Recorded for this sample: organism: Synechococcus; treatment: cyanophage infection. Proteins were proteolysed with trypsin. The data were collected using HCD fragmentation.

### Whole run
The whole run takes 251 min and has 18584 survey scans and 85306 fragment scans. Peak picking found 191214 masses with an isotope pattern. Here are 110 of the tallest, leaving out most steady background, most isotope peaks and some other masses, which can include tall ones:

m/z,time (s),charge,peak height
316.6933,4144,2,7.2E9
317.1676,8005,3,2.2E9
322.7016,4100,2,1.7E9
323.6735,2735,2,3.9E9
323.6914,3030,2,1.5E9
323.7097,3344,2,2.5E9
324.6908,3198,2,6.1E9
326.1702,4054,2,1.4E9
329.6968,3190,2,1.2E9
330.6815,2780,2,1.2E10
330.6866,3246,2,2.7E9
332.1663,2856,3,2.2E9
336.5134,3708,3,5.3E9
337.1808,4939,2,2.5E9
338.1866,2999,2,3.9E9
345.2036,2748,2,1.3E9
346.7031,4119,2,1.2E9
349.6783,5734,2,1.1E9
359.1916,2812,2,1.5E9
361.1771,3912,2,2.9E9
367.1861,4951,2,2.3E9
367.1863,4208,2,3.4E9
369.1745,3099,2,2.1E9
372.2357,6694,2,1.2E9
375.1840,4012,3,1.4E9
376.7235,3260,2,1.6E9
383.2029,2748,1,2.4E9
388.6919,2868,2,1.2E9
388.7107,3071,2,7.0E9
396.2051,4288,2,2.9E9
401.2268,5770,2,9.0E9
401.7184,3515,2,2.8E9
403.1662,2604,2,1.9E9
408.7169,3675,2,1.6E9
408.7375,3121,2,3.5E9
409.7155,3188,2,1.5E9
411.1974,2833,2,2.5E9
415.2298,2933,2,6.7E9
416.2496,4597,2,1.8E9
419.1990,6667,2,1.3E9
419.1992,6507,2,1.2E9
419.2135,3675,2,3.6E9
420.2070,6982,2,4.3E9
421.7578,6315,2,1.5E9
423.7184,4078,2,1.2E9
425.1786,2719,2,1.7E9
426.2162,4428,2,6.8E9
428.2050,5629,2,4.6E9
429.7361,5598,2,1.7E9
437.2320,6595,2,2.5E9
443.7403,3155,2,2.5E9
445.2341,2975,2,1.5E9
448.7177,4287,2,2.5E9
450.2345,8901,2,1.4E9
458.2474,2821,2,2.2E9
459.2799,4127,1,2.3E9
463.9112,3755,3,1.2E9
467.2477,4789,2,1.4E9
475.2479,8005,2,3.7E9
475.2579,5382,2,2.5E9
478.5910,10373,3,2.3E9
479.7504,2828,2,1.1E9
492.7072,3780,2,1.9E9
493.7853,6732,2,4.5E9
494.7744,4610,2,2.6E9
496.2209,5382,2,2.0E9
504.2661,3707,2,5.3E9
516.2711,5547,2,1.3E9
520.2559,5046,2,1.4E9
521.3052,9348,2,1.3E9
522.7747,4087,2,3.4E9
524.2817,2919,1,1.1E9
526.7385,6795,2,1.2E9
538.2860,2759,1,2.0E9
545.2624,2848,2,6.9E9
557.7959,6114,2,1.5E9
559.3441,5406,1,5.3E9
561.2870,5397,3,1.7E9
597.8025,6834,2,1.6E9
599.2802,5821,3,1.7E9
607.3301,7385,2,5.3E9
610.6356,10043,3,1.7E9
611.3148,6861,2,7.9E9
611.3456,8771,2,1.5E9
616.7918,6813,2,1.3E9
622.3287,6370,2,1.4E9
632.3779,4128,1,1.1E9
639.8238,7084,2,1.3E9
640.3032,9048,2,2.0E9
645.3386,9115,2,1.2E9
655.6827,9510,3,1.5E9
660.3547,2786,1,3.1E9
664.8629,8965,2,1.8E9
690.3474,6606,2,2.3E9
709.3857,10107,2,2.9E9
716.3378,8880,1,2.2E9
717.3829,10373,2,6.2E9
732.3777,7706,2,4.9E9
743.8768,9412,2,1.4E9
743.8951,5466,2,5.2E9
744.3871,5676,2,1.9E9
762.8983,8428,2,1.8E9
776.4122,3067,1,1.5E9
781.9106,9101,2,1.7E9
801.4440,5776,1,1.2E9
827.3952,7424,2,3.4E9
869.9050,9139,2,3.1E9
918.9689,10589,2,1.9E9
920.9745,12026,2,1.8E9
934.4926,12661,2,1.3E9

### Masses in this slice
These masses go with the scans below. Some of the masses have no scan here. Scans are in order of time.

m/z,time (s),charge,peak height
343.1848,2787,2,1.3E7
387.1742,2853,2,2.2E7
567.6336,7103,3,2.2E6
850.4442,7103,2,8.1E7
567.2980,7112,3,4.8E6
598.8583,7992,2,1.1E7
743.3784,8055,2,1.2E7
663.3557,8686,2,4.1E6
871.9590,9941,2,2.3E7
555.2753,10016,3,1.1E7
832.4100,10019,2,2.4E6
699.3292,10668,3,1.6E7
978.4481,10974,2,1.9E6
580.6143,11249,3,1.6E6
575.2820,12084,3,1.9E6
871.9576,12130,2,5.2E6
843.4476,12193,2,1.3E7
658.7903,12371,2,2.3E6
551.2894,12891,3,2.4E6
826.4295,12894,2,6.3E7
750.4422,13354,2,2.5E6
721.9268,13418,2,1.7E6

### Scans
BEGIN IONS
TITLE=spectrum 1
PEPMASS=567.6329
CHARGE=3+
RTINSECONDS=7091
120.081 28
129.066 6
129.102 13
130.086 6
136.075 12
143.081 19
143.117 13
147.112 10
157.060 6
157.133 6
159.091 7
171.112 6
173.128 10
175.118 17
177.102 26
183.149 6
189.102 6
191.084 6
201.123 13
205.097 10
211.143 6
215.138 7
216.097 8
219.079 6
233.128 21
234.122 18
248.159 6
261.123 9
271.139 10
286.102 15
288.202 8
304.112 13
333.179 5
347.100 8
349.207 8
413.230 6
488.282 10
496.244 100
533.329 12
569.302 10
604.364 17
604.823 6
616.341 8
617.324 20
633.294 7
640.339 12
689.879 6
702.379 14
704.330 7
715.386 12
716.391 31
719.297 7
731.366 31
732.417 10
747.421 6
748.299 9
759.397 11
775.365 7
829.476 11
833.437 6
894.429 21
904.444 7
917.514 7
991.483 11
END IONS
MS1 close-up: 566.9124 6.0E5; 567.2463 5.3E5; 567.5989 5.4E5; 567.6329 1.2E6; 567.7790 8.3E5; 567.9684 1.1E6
Suggested sequence: AAQPLTEEQQAALTTK isolated at M+1 - 0.90
Fragment assignments: y1-H2O = 129.102, y1-NH3 = 130.086, b2 = 143.081, y1 = 147.112, y2 = 248.159, b3 = 271.139, y3 = 349.207, y5 = 533.329, y6 = 604.364, y7 = 732.417

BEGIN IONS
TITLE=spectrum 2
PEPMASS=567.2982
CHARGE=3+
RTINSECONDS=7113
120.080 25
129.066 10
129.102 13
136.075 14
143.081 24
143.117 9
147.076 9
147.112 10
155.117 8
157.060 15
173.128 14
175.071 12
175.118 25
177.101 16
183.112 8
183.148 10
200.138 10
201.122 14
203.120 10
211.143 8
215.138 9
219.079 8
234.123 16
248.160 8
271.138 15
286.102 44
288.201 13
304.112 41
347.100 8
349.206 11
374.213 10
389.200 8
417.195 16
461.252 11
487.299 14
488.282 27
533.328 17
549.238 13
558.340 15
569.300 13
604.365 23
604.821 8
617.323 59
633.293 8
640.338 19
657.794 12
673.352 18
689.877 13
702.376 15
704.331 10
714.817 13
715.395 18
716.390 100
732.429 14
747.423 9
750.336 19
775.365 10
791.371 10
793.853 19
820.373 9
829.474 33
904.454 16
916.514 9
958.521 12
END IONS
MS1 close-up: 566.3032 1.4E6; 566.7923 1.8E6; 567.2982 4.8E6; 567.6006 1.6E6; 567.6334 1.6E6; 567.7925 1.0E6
Suggested sequence: AAQPLTEEQQAALTTK - 0.90
Fragment assignments: y1-H2O = 129.102, b2 = 143.081, y1 = 147.112, y2 = 248.160, b3 = 271.138, y3 = 349.206, y5 = 533.328, y6 = 604.365, y7-NH3 = 715.395, y7 = 732.429

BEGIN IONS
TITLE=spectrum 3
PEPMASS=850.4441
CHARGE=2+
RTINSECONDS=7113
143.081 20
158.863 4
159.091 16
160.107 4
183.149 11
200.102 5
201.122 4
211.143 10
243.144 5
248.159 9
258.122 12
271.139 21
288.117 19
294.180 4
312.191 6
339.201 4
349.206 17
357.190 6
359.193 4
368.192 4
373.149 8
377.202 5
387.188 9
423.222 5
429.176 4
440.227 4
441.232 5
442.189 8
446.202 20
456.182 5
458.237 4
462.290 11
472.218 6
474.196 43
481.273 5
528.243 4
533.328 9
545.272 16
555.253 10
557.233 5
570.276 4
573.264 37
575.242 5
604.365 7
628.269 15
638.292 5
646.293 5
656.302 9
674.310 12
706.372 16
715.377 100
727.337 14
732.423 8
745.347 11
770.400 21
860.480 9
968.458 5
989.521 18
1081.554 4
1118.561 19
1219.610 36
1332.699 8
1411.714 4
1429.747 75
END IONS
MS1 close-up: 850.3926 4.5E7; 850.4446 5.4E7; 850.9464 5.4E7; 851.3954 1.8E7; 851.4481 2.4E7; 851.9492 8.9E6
The same neutral mass as scan 2, at another charge and at about the same time. The peaks in common include scan 2's b2, b3, y2, y3, y5, y6 and y7.
Suggested sequence: AAQPLTEEQQAALTTK - 0.99
Fragment assignments: b2 = 143.081, internal PL-CO = 183.149, internal AQ = 200.102, internal PL = 211.143, a3 = 243.144, y2 = 248.159, b3 = 271.139, internal PLT-H2O = 294.180, internal PLT = 312.191, internal QPL = 339.201, y3 = 349.206, b4 = 368.192, internal PLTE = 441.232, y4 = 462.290, b5 = 481.273, y5 = 533.328, internal PLTEE = 570.276, y6 = 604.365, y13-H2O++ = 706.372, y13++ = 715.377, y7 = 732.423, y14-H2O++ = 770.400, y8 = 860.480, b9 = 968.458, y9 = 989.521, y10 = 1118.561, y11 = 1219.610, y12 = 1332.699, y13 = 1429.747

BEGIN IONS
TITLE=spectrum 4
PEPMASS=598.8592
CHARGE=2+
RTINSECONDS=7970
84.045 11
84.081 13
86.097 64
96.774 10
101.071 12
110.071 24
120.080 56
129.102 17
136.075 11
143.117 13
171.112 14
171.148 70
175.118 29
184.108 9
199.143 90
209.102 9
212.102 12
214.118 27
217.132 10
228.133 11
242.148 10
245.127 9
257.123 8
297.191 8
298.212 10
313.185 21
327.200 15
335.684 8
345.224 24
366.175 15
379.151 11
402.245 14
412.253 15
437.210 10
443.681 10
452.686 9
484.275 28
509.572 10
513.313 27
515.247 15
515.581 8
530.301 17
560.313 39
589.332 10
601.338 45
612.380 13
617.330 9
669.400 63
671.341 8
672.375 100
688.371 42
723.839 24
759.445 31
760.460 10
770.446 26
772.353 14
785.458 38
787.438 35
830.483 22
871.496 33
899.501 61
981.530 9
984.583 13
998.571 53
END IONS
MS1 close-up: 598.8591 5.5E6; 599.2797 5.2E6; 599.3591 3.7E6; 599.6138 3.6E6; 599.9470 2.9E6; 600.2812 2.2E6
Suggested sequence: VVVNLAAQAGVR - 0.99
Fragment assignments: immonium Q-NH3 = 84.045, immonium L/I = 86.097, immonium Q = 101.071, a2 = 171.148, y1 = 175.118, b2 = 199.143, internal VN = 214.118, internal NL = 228.133, internal QAG = 257.123, b3 = 298.212, internal VVN = 313.185, internal VNL = 327.200, y4 = 402.245, b4 = 412.253, y5 = 530.301, y6 = 601.338, y7 = 672.375, y8 = 785.458, y9 = 899.501, y10 = 998.571

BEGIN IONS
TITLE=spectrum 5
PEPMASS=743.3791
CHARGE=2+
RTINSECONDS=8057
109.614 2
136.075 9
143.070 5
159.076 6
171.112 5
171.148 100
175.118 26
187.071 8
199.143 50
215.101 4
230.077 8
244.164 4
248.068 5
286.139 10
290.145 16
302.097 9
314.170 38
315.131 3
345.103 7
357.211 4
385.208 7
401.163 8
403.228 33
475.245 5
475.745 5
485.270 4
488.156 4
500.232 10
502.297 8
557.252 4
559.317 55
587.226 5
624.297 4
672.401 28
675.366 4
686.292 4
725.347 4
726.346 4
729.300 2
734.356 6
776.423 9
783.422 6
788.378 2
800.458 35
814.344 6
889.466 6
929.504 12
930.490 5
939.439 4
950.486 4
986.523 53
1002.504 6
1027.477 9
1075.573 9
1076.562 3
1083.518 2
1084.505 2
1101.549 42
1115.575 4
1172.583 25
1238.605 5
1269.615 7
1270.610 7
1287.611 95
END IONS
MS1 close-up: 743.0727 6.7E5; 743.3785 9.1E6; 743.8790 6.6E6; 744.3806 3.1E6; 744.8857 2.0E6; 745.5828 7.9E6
Suggested sequence: VVDADGEQLGVIDR - 0.99
Fragment assignments: internal DA-CO = 159.076, internal LG = 171.112, a2 = 171.148, y1 = 175.118, internal DA = 187.071, b2 = 199.143, internal VD = 215.101, internal VDA = 286.139, y2 = 290.145, internal DAD = 302.097, b3 = 314.170, internal GEQ = 315.131, a4 = 357.211, b4 = 385.208, internal VDAD = 401.163, y3 = 403.228, y4-NH3 = 485.270, b5 = 500.232, y4 = 502.297, b6 = 557.252, y5 = 559.317, y6 = 672.401, b7 = 686.292, y7 = 800.458, y8 = 929.504, y9 = 986.523, b11 = 1083.518, y10 = 1101.549, y11 = 1172.583, y12 = 1287.611

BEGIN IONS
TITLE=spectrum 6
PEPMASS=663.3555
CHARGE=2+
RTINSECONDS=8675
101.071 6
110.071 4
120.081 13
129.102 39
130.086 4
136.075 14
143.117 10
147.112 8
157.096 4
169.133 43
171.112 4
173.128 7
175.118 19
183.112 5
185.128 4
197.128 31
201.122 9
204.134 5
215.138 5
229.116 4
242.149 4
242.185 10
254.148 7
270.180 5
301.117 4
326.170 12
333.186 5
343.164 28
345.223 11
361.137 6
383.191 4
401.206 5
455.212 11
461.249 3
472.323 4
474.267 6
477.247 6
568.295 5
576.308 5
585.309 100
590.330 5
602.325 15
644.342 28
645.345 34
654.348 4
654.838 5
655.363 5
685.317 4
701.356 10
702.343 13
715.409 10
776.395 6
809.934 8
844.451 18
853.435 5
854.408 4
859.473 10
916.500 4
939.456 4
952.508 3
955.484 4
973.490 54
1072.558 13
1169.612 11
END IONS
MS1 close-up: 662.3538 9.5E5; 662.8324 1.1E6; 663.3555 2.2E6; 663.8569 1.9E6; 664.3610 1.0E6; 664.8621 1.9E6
Suggested sequence: GVPVEEIQEGIR - 0.99
Fragment assignments: immonium Q = 101.071, a2 = 129.102, internal GI-CO = 143.117, b2 = 157.096, internal VP-CO = 169.133, internal GI = 171.112, y1 = 175.118, internal VP = 197.128, internal VE-CO = 201.122, internal VE = 229.116, internal IQ = 242.149, b3 = 254.148, internal PVE = 326.170, y3 = 345.223, internal PVEE = 455.212, y4 = 474.267, internal PVEEI = 568.295, y10-H2O++ = 576.308, y10++ = 585.309, y5 = 602.325, precursor-H2O++ = 654.348, precursor-NH3++ = 654.838, y6 = 715.409, y7 = 844.451, y8-H2O = 955.484, y8 = 973.490, y9 = 1072.558, y10 = 1169.612

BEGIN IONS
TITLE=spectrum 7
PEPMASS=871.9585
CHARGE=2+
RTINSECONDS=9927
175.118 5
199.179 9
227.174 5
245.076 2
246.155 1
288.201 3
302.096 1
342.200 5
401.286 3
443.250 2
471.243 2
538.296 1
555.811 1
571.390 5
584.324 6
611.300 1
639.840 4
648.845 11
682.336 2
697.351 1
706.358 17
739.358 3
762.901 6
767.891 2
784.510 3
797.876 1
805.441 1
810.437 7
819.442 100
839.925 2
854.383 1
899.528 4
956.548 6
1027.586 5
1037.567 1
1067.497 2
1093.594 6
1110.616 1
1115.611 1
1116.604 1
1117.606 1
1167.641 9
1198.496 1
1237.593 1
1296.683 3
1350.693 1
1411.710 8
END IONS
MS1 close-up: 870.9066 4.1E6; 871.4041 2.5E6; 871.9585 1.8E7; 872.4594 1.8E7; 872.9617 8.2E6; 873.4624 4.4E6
Suggested sequence: no confident match

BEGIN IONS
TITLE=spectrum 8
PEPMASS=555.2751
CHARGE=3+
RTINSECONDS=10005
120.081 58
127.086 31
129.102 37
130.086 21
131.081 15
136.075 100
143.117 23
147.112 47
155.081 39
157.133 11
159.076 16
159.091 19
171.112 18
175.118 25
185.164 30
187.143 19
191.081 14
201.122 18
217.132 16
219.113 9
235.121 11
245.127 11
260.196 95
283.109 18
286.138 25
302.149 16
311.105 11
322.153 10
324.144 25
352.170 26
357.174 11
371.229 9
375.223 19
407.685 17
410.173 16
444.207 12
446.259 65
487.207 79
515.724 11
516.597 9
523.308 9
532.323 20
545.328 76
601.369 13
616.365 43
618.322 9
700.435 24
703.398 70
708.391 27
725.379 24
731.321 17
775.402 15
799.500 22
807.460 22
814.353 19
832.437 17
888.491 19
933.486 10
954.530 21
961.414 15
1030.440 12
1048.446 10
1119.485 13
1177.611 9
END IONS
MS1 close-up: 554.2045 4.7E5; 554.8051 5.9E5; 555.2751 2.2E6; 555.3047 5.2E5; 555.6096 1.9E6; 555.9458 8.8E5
Suggested sequence: YWHPFTESAVADIK - 0.99
Fragment assignments: immonium F = 120.081, y1-H2O = 129.102, y1-NH3 = 130.086, internal SA-CO = 131.081, immonium Y = 136.075, internal AV-CO = 143.117, y1 = 147.112, internal SA = 159.076, immonium W = 159.091, internal AV = 171.112, internal PF-CO = 217.132, internal PF = 245.127, y2 = 260.196, internal VAD = 286.138, a2 = 322.153, internal WH = 324.144, internal AVAD = 357.174, y3 = 375.223, b6-H2O++ = 407.685, y4 = 446.259, b3 = 487.207, b8-H2O++ = 515.724, y5 = 545.328, y6 = 616.365, y7 = 703.398, b5 = 731.321, y8 = 832.437, y9 = 933.486, b7 = 961.414, b8-H2O = 1030.440, b8 = 1048.446, b9 = 1119.485, y11 = 1177.611

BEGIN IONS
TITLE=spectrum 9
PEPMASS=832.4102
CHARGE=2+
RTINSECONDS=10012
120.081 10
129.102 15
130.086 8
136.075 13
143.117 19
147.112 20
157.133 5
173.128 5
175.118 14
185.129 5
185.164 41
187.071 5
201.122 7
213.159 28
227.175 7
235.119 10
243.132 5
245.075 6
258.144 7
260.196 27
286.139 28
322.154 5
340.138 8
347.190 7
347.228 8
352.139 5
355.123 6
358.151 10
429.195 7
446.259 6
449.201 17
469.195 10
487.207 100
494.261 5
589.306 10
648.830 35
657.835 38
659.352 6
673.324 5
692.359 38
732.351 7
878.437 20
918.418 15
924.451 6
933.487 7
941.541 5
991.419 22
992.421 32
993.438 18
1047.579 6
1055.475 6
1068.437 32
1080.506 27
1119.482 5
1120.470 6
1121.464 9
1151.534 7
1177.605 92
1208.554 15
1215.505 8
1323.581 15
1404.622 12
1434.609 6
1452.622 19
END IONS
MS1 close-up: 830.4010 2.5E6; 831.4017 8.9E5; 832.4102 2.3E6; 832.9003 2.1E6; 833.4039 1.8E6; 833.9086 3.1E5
The same neutral mass as scan 8, at another charge and at about the same time. Shared peaks include that scan's b3, b9, y1, y2, y4, y9 and y11.
Suggested sequence: YWHPFTESAVADIK - 0.99
Fragment assignments: immonium F = 120.081, y1-H2O = 129.102, y1-NH3 = 130.086, immonium Y = 136.075, y1 = 147.112, internal SAV = 258.144, y2 = 260.196, internal VAD = 286.139, a2 = 322.154, y4 = 446.259, b3-H2O = 469.195, b3 = 487.207, y11++ = 589.306, y12-H2O++ = 648.830, y12++ = 657.835, y9 = 933.487, b9 = 1119.482, y11 = 1177.605, b12 = 1404.622

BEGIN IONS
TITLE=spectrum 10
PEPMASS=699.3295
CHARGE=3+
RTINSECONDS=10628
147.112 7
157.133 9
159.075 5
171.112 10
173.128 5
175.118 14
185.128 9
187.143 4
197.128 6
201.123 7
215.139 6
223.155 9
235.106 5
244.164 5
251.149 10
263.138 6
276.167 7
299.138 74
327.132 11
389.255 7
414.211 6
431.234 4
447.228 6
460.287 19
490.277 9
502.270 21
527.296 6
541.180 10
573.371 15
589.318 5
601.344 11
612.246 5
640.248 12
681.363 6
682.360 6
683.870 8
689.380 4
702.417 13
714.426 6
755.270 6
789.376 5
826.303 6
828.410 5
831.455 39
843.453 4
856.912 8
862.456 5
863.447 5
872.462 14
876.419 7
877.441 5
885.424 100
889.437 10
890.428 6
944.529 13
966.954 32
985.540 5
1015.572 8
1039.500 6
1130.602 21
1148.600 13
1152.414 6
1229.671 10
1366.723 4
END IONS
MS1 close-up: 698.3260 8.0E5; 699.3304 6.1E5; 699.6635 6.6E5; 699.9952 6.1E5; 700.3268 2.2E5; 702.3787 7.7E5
Suggested sequence: YYGGC[Carbamidomethyl]EHVDAIEELAITR - 0.99
Fragment assignments: internal AI-CO = 157.133, y1 = 175.118, internal AI = 185.128, internal IT-CO = 187.143, internal IT-H2O = 197.128, internal IT = 215.139, y2 = 276.167, a2 = 299.138, b2 = 327.132, y3 = 389.255, y4 = 460.287, y5 = 573.371, y12++ = 683.870, y6 = 702.417, y14++ = 828.410, y7 = 831.455, y15++ = 856.912, y16-H2O++ = 876.419, y16++ = 885.424, y8 = 944.529, y17++ = 966.954, y9 = 1015.572, y10 = 1130.602, y11 = 1229.671, y12 = 1366.723

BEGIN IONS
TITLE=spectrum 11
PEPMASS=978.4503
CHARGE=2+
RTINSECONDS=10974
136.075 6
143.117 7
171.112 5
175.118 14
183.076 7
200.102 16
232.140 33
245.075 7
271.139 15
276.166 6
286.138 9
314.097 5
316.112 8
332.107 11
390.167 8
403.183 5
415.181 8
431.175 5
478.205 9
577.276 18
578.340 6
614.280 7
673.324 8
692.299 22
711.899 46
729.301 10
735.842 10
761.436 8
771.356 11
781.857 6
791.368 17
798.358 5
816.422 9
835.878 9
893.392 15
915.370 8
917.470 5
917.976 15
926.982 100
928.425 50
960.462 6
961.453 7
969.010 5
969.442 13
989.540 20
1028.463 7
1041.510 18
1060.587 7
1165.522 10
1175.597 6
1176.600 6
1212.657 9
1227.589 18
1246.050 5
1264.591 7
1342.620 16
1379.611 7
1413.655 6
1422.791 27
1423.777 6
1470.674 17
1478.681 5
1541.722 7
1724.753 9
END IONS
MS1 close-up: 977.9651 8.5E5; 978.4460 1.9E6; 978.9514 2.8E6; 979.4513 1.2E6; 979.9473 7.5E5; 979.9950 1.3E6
Suggested sequence: AVDEAGADWIHVDVMDGR - 0.99
Fragment assignments: a2 = 143.117, b2 = 171.112, y1 = 175.118, internal AGA = 200.102, y2 = 232.140, internal DE = 245.075, b3 = 286.138, internal DEA = 316.112, b4 = 415.181, y4 = 478.205, y5 = 577.276, b7 = 614.280, y6 = 692.299, b8 = 729.301, y13++ = 735.842, y14++ = 771.356, y7 = 791.368, y15++ = 835.878, y16++ = 893.392, y8 = 928.425, precursor-H2O++ = 969.442, b10 = 1028.463, y9 = 1041.510, b11 = 1165.522, y10 = 1227.589, b12 = 1264.591, y11 = 1342.620, b13 = 1379.611, y12 = 1413.655, y13 = 1470.674, b14 = 1478.681, y14 = 1541.722, b16 = 1724.753

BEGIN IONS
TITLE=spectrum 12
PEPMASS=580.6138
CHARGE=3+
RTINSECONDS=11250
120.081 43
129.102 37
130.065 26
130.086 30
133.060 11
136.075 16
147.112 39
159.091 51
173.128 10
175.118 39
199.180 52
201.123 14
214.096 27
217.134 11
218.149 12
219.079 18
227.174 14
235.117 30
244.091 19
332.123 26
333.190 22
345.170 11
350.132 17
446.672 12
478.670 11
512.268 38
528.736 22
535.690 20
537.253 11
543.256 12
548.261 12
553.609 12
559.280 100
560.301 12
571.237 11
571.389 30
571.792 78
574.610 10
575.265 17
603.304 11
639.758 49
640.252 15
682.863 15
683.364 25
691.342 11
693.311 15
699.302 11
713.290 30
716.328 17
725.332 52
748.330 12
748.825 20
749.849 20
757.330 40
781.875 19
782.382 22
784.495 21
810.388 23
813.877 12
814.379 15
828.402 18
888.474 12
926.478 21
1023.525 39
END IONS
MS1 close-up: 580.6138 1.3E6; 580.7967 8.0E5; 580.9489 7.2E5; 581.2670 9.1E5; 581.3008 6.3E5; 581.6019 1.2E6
Suggested sequence: LLDEGM[Oxidation]AGDNVGLLLR plus a calcium ion in place of two protons (+37.947 Da), site not determined - 0.40; something else - 0.60
Fragment assignments: y1 = 175.118, a2 = 199.180, b2 = 227.174, precursor-CH4SO+++ = 559.280, y5 = 571.389, precursor-H2O+++ = 574.610, y14-CH4SO++ = 725.332, y14-H2O++ = 748.330, y14-NH3++ = 748.825, y14++ = 757.330, y15-CH4SO++ = 781.875, y15-CH4SO++ 13C = 782.382, y7 = 784.495, y15++ = 813.877, y15++ 13C = 814.379

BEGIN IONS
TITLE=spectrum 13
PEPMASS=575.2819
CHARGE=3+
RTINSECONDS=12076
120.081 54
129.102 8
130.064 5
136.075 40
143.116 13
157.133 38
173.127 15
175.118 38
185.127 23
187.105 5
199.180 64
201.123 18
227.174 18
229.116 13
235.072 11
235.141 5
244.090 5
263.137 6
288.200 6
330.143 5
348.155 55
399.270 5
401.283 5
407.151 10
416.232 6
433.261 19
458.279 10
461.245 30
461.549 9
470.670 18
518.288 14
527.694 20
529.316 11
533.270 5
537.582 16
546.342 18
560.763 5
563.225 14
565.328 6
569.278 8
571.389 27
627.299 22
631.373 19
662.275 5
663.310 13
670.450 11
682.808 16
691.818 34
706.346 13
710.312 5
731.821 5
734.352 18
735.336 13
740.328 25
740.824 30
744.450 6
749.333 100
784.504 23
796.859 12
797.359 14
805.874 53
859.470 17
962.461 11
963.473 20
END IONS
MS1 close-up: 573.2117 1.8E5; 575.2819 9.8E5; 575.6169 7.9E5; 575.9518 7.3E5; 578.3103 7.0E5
Suggested sequence: LLDEGMAGDNVGLLLR with a calcium ion in place of two protons (+37.947 Da); the site is not settled - 0.90
Fragment assignments: y1 = 175.118, a2 = 199.180, internal LD-CO = 201.123, b2 = 227.174, internal LD = 229.116, y2 = 288.200, y3 = 401.283, y13+++ = 461.549, y10++ = 533.270, y15+++ = 537.582, precursor-H2O+++ = 569.278, y5 = 571.389, y12++ = 627.299, y6 = 670.450, y13-H2O++ = 682.808, y13++ = 691.818, y14-H2O++ = 740.328, y14-NH3++ = 740.824, y14++ = 749.333, y7 = 784.504, y15-H2O++ = 796.859, y15-NH3++ = 797.359, y15++ = 805.874

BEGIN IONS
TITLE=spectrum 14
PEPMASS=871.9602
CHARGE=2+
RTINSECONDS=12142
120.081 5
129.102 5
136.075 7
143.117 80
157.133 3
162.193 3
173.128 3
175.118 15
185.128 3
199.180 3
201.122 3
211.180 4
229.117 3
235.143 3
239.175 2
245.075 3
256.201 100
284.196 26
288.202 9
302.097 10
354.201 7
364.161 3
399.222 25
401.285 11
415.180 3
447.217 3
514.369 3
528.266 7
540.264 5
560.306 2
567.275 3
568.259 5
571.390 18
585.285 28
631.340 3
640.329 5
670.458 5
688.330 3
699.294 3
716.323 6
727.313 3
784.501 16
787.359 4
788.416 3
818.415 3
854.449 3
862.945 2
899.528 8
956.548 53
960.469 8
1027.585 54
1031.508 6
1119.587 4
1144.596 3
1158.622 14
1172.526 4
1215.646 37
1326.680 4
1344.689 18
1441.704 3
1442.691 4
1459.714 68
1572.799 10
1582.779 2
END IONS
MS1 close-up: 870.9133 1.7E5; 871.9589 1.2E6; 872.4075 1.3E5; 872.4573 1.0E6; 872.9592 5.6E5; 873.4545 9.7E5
Suggested sequence: [Carbamidomethyl]-LLDEGMAGDNVGLLLR - 0.40; something else - 0.60
Fragment assignments: a1 = 143.117, y1 = 175.118, internal LD-CO = 201.122, internal LD = 229.117, internal DE = 245.075, a2 = 256.201, b2 = 284.196, y2 = 288.202, internal DEG = 302.097, b3 = 399.222, y3 = 401.285, internal LDEG = 415.180, y4 = 514.369, b4 = 528.266, b5-H2O = 567.275, y5 = 571.390, b5 = 585.285, y6 = 670.458, a6 = 688.330, b6 = 716.323, y7 = 784.501, b7 = 787.359, precursor-H2O++ = 862.945, y8 = 899.528, y9 = 956.548, y10 = 1027.585, y11 = 1158.622, b11 = 1172.526, y12 = 1215.646, y13-H2O = 1326.680, y13 = 1344.689, y14-H2O = 1441.704, y14-NH3 = 1442.691, y14 = 1459.714, y15 = 1572.799

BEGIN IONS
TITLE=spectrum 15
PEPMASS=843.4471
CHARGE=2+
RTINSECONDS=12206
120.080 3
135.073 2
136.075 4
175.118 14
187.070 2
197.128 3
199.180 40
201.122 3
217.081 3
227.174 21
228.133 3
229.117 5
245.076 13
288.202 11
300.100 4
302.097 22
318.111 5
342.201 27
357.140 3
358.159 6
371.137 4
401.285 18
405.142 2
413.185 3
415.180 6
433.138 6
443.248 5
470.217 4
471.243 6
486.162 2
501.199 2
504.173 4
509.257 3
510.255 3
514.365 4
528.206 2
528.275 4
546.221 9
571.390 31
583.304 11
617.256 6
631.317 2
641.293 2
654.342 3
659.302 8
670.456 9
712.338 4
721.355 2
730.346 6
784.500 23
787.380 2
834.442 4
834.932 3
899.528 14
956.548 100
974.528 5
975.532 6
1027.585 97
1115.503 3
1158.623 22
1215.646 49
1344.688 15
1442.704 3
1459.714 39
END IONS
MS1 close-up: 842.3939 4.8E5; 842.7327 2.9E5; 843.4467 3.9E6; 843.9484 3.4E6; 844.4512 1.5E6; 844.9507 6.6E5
Relative to scan 13, the neutral mass is about 37.94 Da lighter. The peaks in common include that scan's b2, y1, y2, y3, y5, y6 and y7.
Suggested sequence: LLDEGMAGDNVGLLLR - 0.99
Fragment assignments: y1 = 175.118, internal EG = 187.070, a2 = 199.180, internal LD-CO = 201.122, internal DE-CO = 217.081, b2 = 227.174, internal LD = 229.117, internal DE = 245.076, y2 = 288.202, internal EGM-H2O = 300.100, internal DEG = 302.097, internal EGM = 318.111, b3 = 342.201, internal LDE = 358.159, y3 = 401.285, internal LDEG = 415.180, internal DEGM = 433.138, a4 = 443.248, b4 = 471.243, b5-H2O = 510.255, y4 = 514.365, y5 = 571.390, b6-H2O = 641.293, b6 = 659.302, y6 = 670.456, y14-H2O++ = 721.355, b7 = 730.346, y7 = 784.500, precursor-H2O++ = 834.442, precursor-NH3++ = 834.932, y8 = 899.528, y9 = 956.548, y10 = 1027.585, b11 = 1115.503, y11 = 1158.623, y12 = 1215.646, y13 = 1344.688, y14 = 1459.714

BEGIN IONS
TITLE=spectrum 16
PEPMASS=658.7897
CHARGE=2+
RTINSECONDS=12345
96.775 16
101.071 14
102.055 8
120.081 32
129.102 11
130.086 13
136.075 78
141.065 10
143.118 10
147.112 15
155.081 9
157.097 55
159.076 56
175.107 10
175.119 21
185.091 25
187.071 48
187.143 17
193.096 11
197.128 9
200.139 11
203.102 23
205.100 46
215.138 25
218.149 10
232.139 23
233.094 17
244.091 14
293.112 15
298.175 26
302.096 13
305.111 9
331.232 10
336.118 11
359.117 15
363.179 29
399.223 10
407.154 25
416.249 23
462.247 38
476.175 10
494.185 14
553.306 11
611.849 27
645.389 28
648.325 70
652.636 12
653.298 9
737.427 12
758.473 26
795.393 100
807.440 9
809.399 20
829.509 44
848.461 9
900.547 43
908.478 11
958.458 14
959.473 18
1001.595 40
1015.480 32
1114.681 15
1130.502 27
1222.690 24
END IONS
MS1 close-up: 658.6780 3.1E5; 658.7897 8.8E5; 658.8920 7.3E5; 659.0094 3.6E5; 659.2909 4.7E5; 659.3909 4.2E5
Suggested sequence: DADGYFWVMGR - 0.99
Fragment assignments: immonium F = 120.081, immonium Y = 136.075, a2 = 159.076, y1 = 175.119, b2 = 187.071, y2 = 232.139, internal ADG = 244.091, b3 = 302.096, internal DGY = 336.118, b4 = 359.117, y3 = 363.179, internal ADGY = 407.154, y4 = 462.247, y5 = 648.325, y6 = 795.393, y7 = 958.458, y8 = 1015.480, y9 = 1130.502
Probable second peptide in the scan: TTLTAAITNVLAK, charge 2, m/z 658.89; its peaks: y1 = 147.112, b2 = 203.102, y2 = 218.149, y3 = 331.232, y6 = 645.389, y7 = 758.473, y8 = 829.509, y9 = 900.547, y10 = 1001.595, y11 = 1114.681

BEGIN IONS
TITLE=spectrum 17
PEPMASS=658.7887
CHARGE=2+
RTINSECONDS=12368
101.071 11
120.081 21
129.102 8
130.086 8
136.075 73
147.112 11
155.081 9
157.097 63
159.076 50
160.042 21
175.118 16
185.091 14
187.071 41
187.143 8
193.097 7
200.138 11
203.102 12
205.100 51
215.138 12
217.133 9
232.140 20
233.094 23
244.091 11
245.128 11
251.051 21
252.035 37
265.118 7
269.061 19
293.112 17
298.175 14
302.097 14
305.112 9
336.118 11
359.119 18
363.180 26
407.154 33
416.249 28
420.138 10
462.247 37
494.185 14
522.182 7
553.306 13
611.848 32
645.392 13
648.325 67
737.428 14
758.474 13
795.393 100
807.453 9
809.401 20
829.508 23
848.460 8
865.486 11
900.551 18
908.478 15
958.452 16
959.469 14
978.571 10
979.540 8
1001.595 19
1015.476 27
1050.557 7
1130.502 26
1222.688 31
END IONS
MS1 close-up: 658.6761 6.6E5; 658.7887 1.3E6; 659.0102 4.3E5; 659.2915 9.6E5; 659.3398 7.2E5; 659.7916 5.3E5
The same precursor as scan 16 and at about the same time. The peaks in common include scan 16's y2, y3, y4, y5, y6, y7, y8 and y9.
Suggested sequence: DADGYFWVMGR - 0.99
Fragment assignments: immonium F = 120.081, immonium Y = 136.075, a2 = 159.076, y1 = 175.118, b2 = 187.071, y2 = 232.140, internal ADG = 244.091, b3 = 302.097, internal DGY = 336.118, b4 = 359.119, y3 = 363.180, internal ADGY = 407.154, y4 = 462.247, a5 = 494.185, b5 = 522.182, y5 = 648.325, y6 = 795.393, y7 = 958.452, y8 = 1015.476, y9 = 1130.502
Probable second peptide in the scan: TTLTAAITNVLAK, charge 2, m/z 658.89; its peaks: y1 = 147.112, b2 = 203.102, y6 = 645.392, y7 = 758.474, y8 = 829.508, y9 = 900.551, y10 = 1001.595

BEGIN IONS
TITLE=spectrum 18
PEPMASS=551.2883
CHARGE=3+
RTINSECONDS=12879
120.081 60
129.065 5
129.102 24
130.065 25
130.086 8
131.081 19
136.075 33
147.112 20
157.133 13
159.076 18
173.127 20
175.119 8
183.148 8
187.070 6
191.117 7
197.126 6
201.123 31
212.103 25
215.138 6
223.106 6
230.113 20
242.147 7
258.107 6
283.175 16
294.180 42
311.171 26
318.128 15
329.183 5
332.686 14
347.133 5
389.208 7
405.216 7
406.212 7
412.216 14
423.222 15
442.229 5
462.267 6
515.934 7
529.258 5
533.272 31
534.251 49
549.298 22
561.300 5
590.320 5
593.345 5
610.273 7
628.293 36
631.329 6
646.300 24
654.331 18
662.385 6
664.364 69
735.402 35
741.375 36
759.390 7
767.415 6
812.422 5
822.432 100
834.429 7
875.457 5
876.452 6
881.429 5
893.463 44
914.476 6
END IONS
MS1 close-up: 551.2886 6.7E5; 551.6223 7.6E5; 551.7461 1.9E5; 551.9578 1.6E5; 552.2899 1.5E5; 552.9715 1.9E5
Suggested sequence: AGTVTTDLASAIQEFK - 0.99
Fragment assignments: immonium F = 120.081, b2 = 129.065, y1-H2O = 129.102, y1-NH3 = 130.086, internal GT-CO = 131.081, y1 = 147.112, internal GT = 159.076, internal TV-CO = 173.127, internal TV = 201.123, b3-H2O = 212.103, b3 = 230.113, internal IQ = 242.147, internal QE = 258.107, y2 = 294.180, b4-H2O = 311.171, internal TTD = 318.128, b4 = 329.183, y5++ = 332.686, y3-H2O = 405.216, b5-H2O = 412.216, y3 = 423.222, internal AIQE = 442.229, y4-H2O = 533.272, y4-NH3 = 534.251, b7-H2O = 628.293, b7 = 646.300, y5 = 664.364, y6 = 735.402, b8-H2O = 741.375, b8 = 759.390, y7 = 822.432, y8-H2O = 875.457, y8-NH3 = 876.452, y8 = 893.463

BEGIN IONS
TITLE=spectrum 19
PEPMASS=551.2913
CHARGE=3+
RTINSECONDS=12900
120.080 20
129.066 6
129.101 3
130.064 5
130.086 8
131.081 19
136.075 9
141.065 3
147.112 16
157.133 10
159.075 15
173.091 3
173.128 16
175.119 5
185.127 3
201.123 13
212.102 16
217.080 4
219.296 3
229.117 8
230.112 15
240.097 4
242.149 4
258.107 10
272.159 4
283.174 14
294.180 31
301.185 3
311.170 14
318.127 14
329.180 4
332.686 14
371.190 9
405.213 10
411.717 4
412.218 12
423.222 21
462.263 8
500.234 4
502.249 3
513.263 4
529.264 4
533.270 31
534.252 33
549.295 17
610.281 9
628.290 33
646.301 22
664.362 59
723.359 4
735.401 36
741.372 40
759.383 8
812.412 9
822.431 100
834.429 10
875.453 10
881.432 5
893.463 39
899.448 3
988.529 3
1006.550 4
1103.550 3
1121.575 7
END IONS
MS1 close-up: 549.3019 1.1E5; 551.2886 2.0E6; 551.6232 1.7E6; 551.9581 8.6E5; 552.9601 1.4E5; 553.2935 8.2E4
Same precursor as scan 18 and at about the same time. Recurring here: scan 18's y1, y2, y3, y5, y5++, y6, y7 and y8.
Suggested sequence: AGTVTTDLASAIQEFK - 0.90
Fragment assignments: immonium F = 120.080, b2 = 129.066, y1-H2O = 129.101, y1-NH3 = 130.086, internal GT-CO = 131.081, internal GT-H2O = 141.065, y1 = 147.112, internal LA-CO = 157.133, internal GT = 159.075, internal TV-CO = 173.128, internal LA = 185.127, internal TV = 201.123, b3-H2O = 212.102, internal TD = 217.080, internal DL = 229.117, b3 = 230.112, internal QE-H2O = 240.097, internal IQ = 242.149, internal QE = 258.107, internal LAS = 272.159, y2 = 294.180, a4 = 301.185, b4-H2O = 311.170, internal TTD = 318.127, b4 = 329.180, y5++ = 332.686, internal IQE = 371.190, y3-H2O = 405.213, y7++ = 411.717, b5-H2O = 412.218, y3 = 423.222, b6-H2O = 513.263, y4-H2O = 533.270, y4-NH3 = 534.252, b7-H2O = 628.290, b7 = 646.301, y5 = 664.362, y6 = 735.401, b8-H2O = 741.372, b8 = 759.383, b9-H2O = 812.412, y7 = 822.431, y8-H2O = 875.453, y8 = 893.463, b10-H2O = 899.448, y9 = 1006.550, y10 = 1121.575

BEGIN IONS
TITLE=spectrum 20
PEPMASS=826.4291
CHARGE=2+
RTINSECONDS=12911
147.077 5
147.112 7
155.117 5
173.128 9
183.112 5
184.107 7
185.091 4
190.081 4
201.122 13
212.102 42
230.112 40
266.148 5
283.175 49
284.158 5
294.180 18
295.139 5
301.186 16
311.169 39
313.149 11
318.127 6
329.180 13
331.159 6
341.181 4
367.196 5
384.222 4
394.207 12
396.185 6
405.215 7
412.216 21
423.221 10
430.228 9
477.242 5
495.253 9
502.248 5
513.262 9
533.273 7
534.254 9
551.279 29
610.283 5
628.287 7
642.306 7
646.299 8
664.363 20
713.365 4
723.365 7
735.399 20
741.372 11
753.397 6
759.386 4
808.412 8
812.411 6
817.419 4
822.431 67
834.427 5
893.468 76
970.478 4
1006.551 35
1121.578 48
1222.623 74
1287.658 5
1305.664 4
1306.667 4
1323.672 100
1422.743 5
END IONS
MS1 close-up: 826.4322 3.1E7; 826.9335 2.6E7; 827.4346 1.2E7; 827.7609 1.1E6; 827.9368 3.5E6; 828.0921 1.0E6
Same neutral mass as scan 18, at another charge. The peaks in common include scan 18's b8, y1, y2, y3, y5, y6, y7 and y8.
Suggested sequence: AGTVTTDLASAIQEFK - 0.99
Fragment assignments: y1 = 147.112, internal TV-CO = 173.128, internal TV-H2O = 183.112, internal TV = 201.122, b3-H2O = 212.102, b3 = 230.112, y2 = 294.180, a4 = 301.186, b4-H2O = 311.169, internal TTD = 318.127, b4 = 329.180, y3-H2O = 405.215, b5-H2O = 412.216, y3 = 423.221, b5 = 430.228, b6-H2O = 513.262, y4-H2O = 533.273, y4-NH3 = 534.254, y4 = 551.279, b7-H2O = 628.287, b7 = 646.299, y5 = 664.363, y6 = 735.399, b8-H2O = 741.372, y14-H2O++ = 753.397, b8 = 759.386, b9-H2O = 812.411, precursor-H2O++ = 817.419, y7 = 822.431, y8 = 893.468, b11-H2O = 970.478, y9 = 1006.551, y10 = 1121.578, y11 = 1222.623, y12-H2O = 1305.664, y12-H2O 13C = 1306.667, y12 = 1323.672, y13 = 1422.743

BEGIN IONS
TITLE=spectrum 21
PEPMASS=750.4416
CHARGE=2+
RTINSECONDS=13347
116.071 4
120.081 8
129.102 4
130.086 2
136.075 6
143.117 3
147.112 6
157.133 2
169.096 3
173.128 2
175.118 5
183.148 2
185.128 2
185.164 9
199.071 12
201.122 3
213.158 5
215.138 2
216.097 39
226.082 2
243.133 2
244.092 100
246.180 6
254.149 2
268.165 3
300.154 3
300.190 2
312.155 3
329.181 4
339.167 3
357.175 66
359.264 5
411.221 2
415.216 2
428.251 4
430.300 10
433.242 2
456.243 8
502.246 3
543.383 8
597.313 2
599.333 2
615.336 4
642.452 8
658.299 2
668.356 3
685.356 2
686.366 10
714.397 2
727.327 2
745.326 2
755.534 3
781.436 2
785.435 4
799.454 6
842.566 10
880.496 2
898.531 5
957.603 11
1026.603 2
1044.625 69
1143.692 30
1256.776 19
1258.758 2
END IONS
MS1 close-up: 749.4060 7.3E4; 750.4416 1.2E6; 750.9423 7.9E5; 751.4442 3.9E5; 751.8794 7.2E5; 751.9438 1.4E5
Suggested sequence: [Carbamidomethyl]-GELVSDSLVLAIVK - 0.30; GE[Carbamidomethyl]LVSDSLVLAIVK - 0.05; something else - 0.65
Same sequence; the site is what is uncertain.
Fragment assignments (best match): y1-H2O = 129.102, y1-NH3 = 130.086, y1 = 147.112, internal LA-CO = 157.133, internal SL-CO = 173.128, internal LA = 185.128, internal LV-CO = 185.164, internal SL = 201.122, internal LV = 213.158, internal EL-CO = 215.138, a2 = 216.097, b2-H2O = 226.082, internal EL = 243.133, b2 = 244.092, y2 = 246.180, internal LVS = 300.190, a3 = 329.181, b3-H2O = 339.167, b3 = 357.175, y3 = 359.264, internal LVSD = 415.216, a4 = 428.251, y4 = 430.300, b4 = 456.243, y5 = 543.383, y6 = 642.452, b6 = 658.299, b7-H2O = 727.327, b7 = 745.326, y7 = 755.534, y8 = 842.566, y10 = 1044.625, y11 = 1143.692, y12 = 1256.776

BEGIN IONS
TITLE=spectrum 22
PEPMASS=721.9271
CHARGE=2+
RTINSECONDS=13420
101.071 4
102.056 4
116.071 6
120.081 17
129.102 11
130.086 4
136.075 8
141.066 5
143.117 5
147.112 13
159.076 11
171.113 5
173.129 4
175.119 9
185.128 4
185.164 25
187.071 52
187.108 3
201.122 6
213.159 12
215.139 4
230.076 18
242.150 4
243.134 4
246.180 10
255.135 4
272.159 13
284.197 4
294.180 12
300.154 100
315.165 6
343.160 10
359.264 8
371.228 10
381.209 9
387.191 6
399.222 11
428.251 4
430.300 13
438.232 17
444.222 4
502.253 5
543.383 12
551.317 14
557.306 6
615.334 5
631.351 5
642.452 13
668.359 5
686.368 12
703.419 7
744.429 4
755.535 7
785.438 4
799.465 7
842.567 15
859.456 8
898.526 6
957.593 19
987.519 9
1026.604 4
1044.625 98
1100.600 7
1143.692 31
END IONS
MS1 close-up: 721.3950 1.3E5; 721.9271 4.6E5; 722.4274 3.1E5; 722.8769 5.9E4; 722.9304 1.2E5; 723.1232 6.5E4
Suggested sequence: GELVSDSLVLAIVK - 0.99
Fragment assignments: immonium E = 102.056, y1-H2O = 129.102, y1-NH3 = 130.086, y1 = 147.112, a2 = 159.076, internal SL-CO = 173.129, internal LA = 185.128, internal LV-CO = 185.164, b2 = 187.071, internal VS = 187.108, internal SL = 201.122, internal LV = 213.159, internal EL-CO = 215.139, internal EL = 243.134, y2 = 246.180, a3 = 272.159, internal VLA = 284.197, b3 = 300.154, y3 = 359.264, a4 = 371.228, b4-H2O = 381.209, b4 = 399.222, y4 = 430.300, y5 = 543.383, y6 = 642.452, y7 = 755.535, y8 = 842.567, y9 = 957.593, y10 = 1044.625, y11 = 1143.692

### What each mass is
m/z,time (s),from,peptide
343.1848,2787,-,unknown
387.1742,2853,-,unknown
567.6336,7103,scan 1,AAQPLTEEQQAALTTK isolated at M+1
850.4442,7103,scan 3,AAQPLTEEQQAALTTK
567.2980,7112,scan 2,AAQPLTEEQQAALTTK
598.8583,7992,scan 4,VVVNLAAQAGVR
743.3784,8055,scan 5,VVDADGEQLGVIDR
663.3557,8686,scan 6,GVPVEEIQEGIR
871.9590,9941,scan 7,unknown
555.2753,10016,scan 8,YWHPFTESAVADIK
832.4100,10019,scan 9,YWHPFTESAVADIK
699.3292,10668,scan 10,YYGGC[Carbamidomethyl]EHVDAIEELAITR
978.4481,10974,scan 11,AVDEAGADWIHVDVMDGR
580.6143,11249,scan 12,LLDEGM[Oxidation]AGDNVGLLLR + a calcium ion in place of two protons (+37.947 Da) (site open) (only a guess)
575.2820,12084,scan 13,"LLDEGMAGDNVGLLLR and a calcium ion in place of two protons (+37.947 Da), position not fixed by the fragments"
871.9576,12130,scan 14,[Carbamidomethyl]-LLDEGMAGDNVGLLLR (only a guess)
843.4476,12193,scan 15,LLDEGMAGDNVGLLLR
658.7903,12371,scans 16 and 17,DADGYFWVMGR
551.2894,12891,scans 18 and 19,AGTVTTDLASAIQEFK
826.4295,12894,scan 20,AGTVTTDLASAIQEFK
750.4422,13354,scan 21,[Carbamidomethyl]-GELVSDSLVLAIVK (only a guess)
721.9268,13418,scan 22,GELVSDSLVLAIVK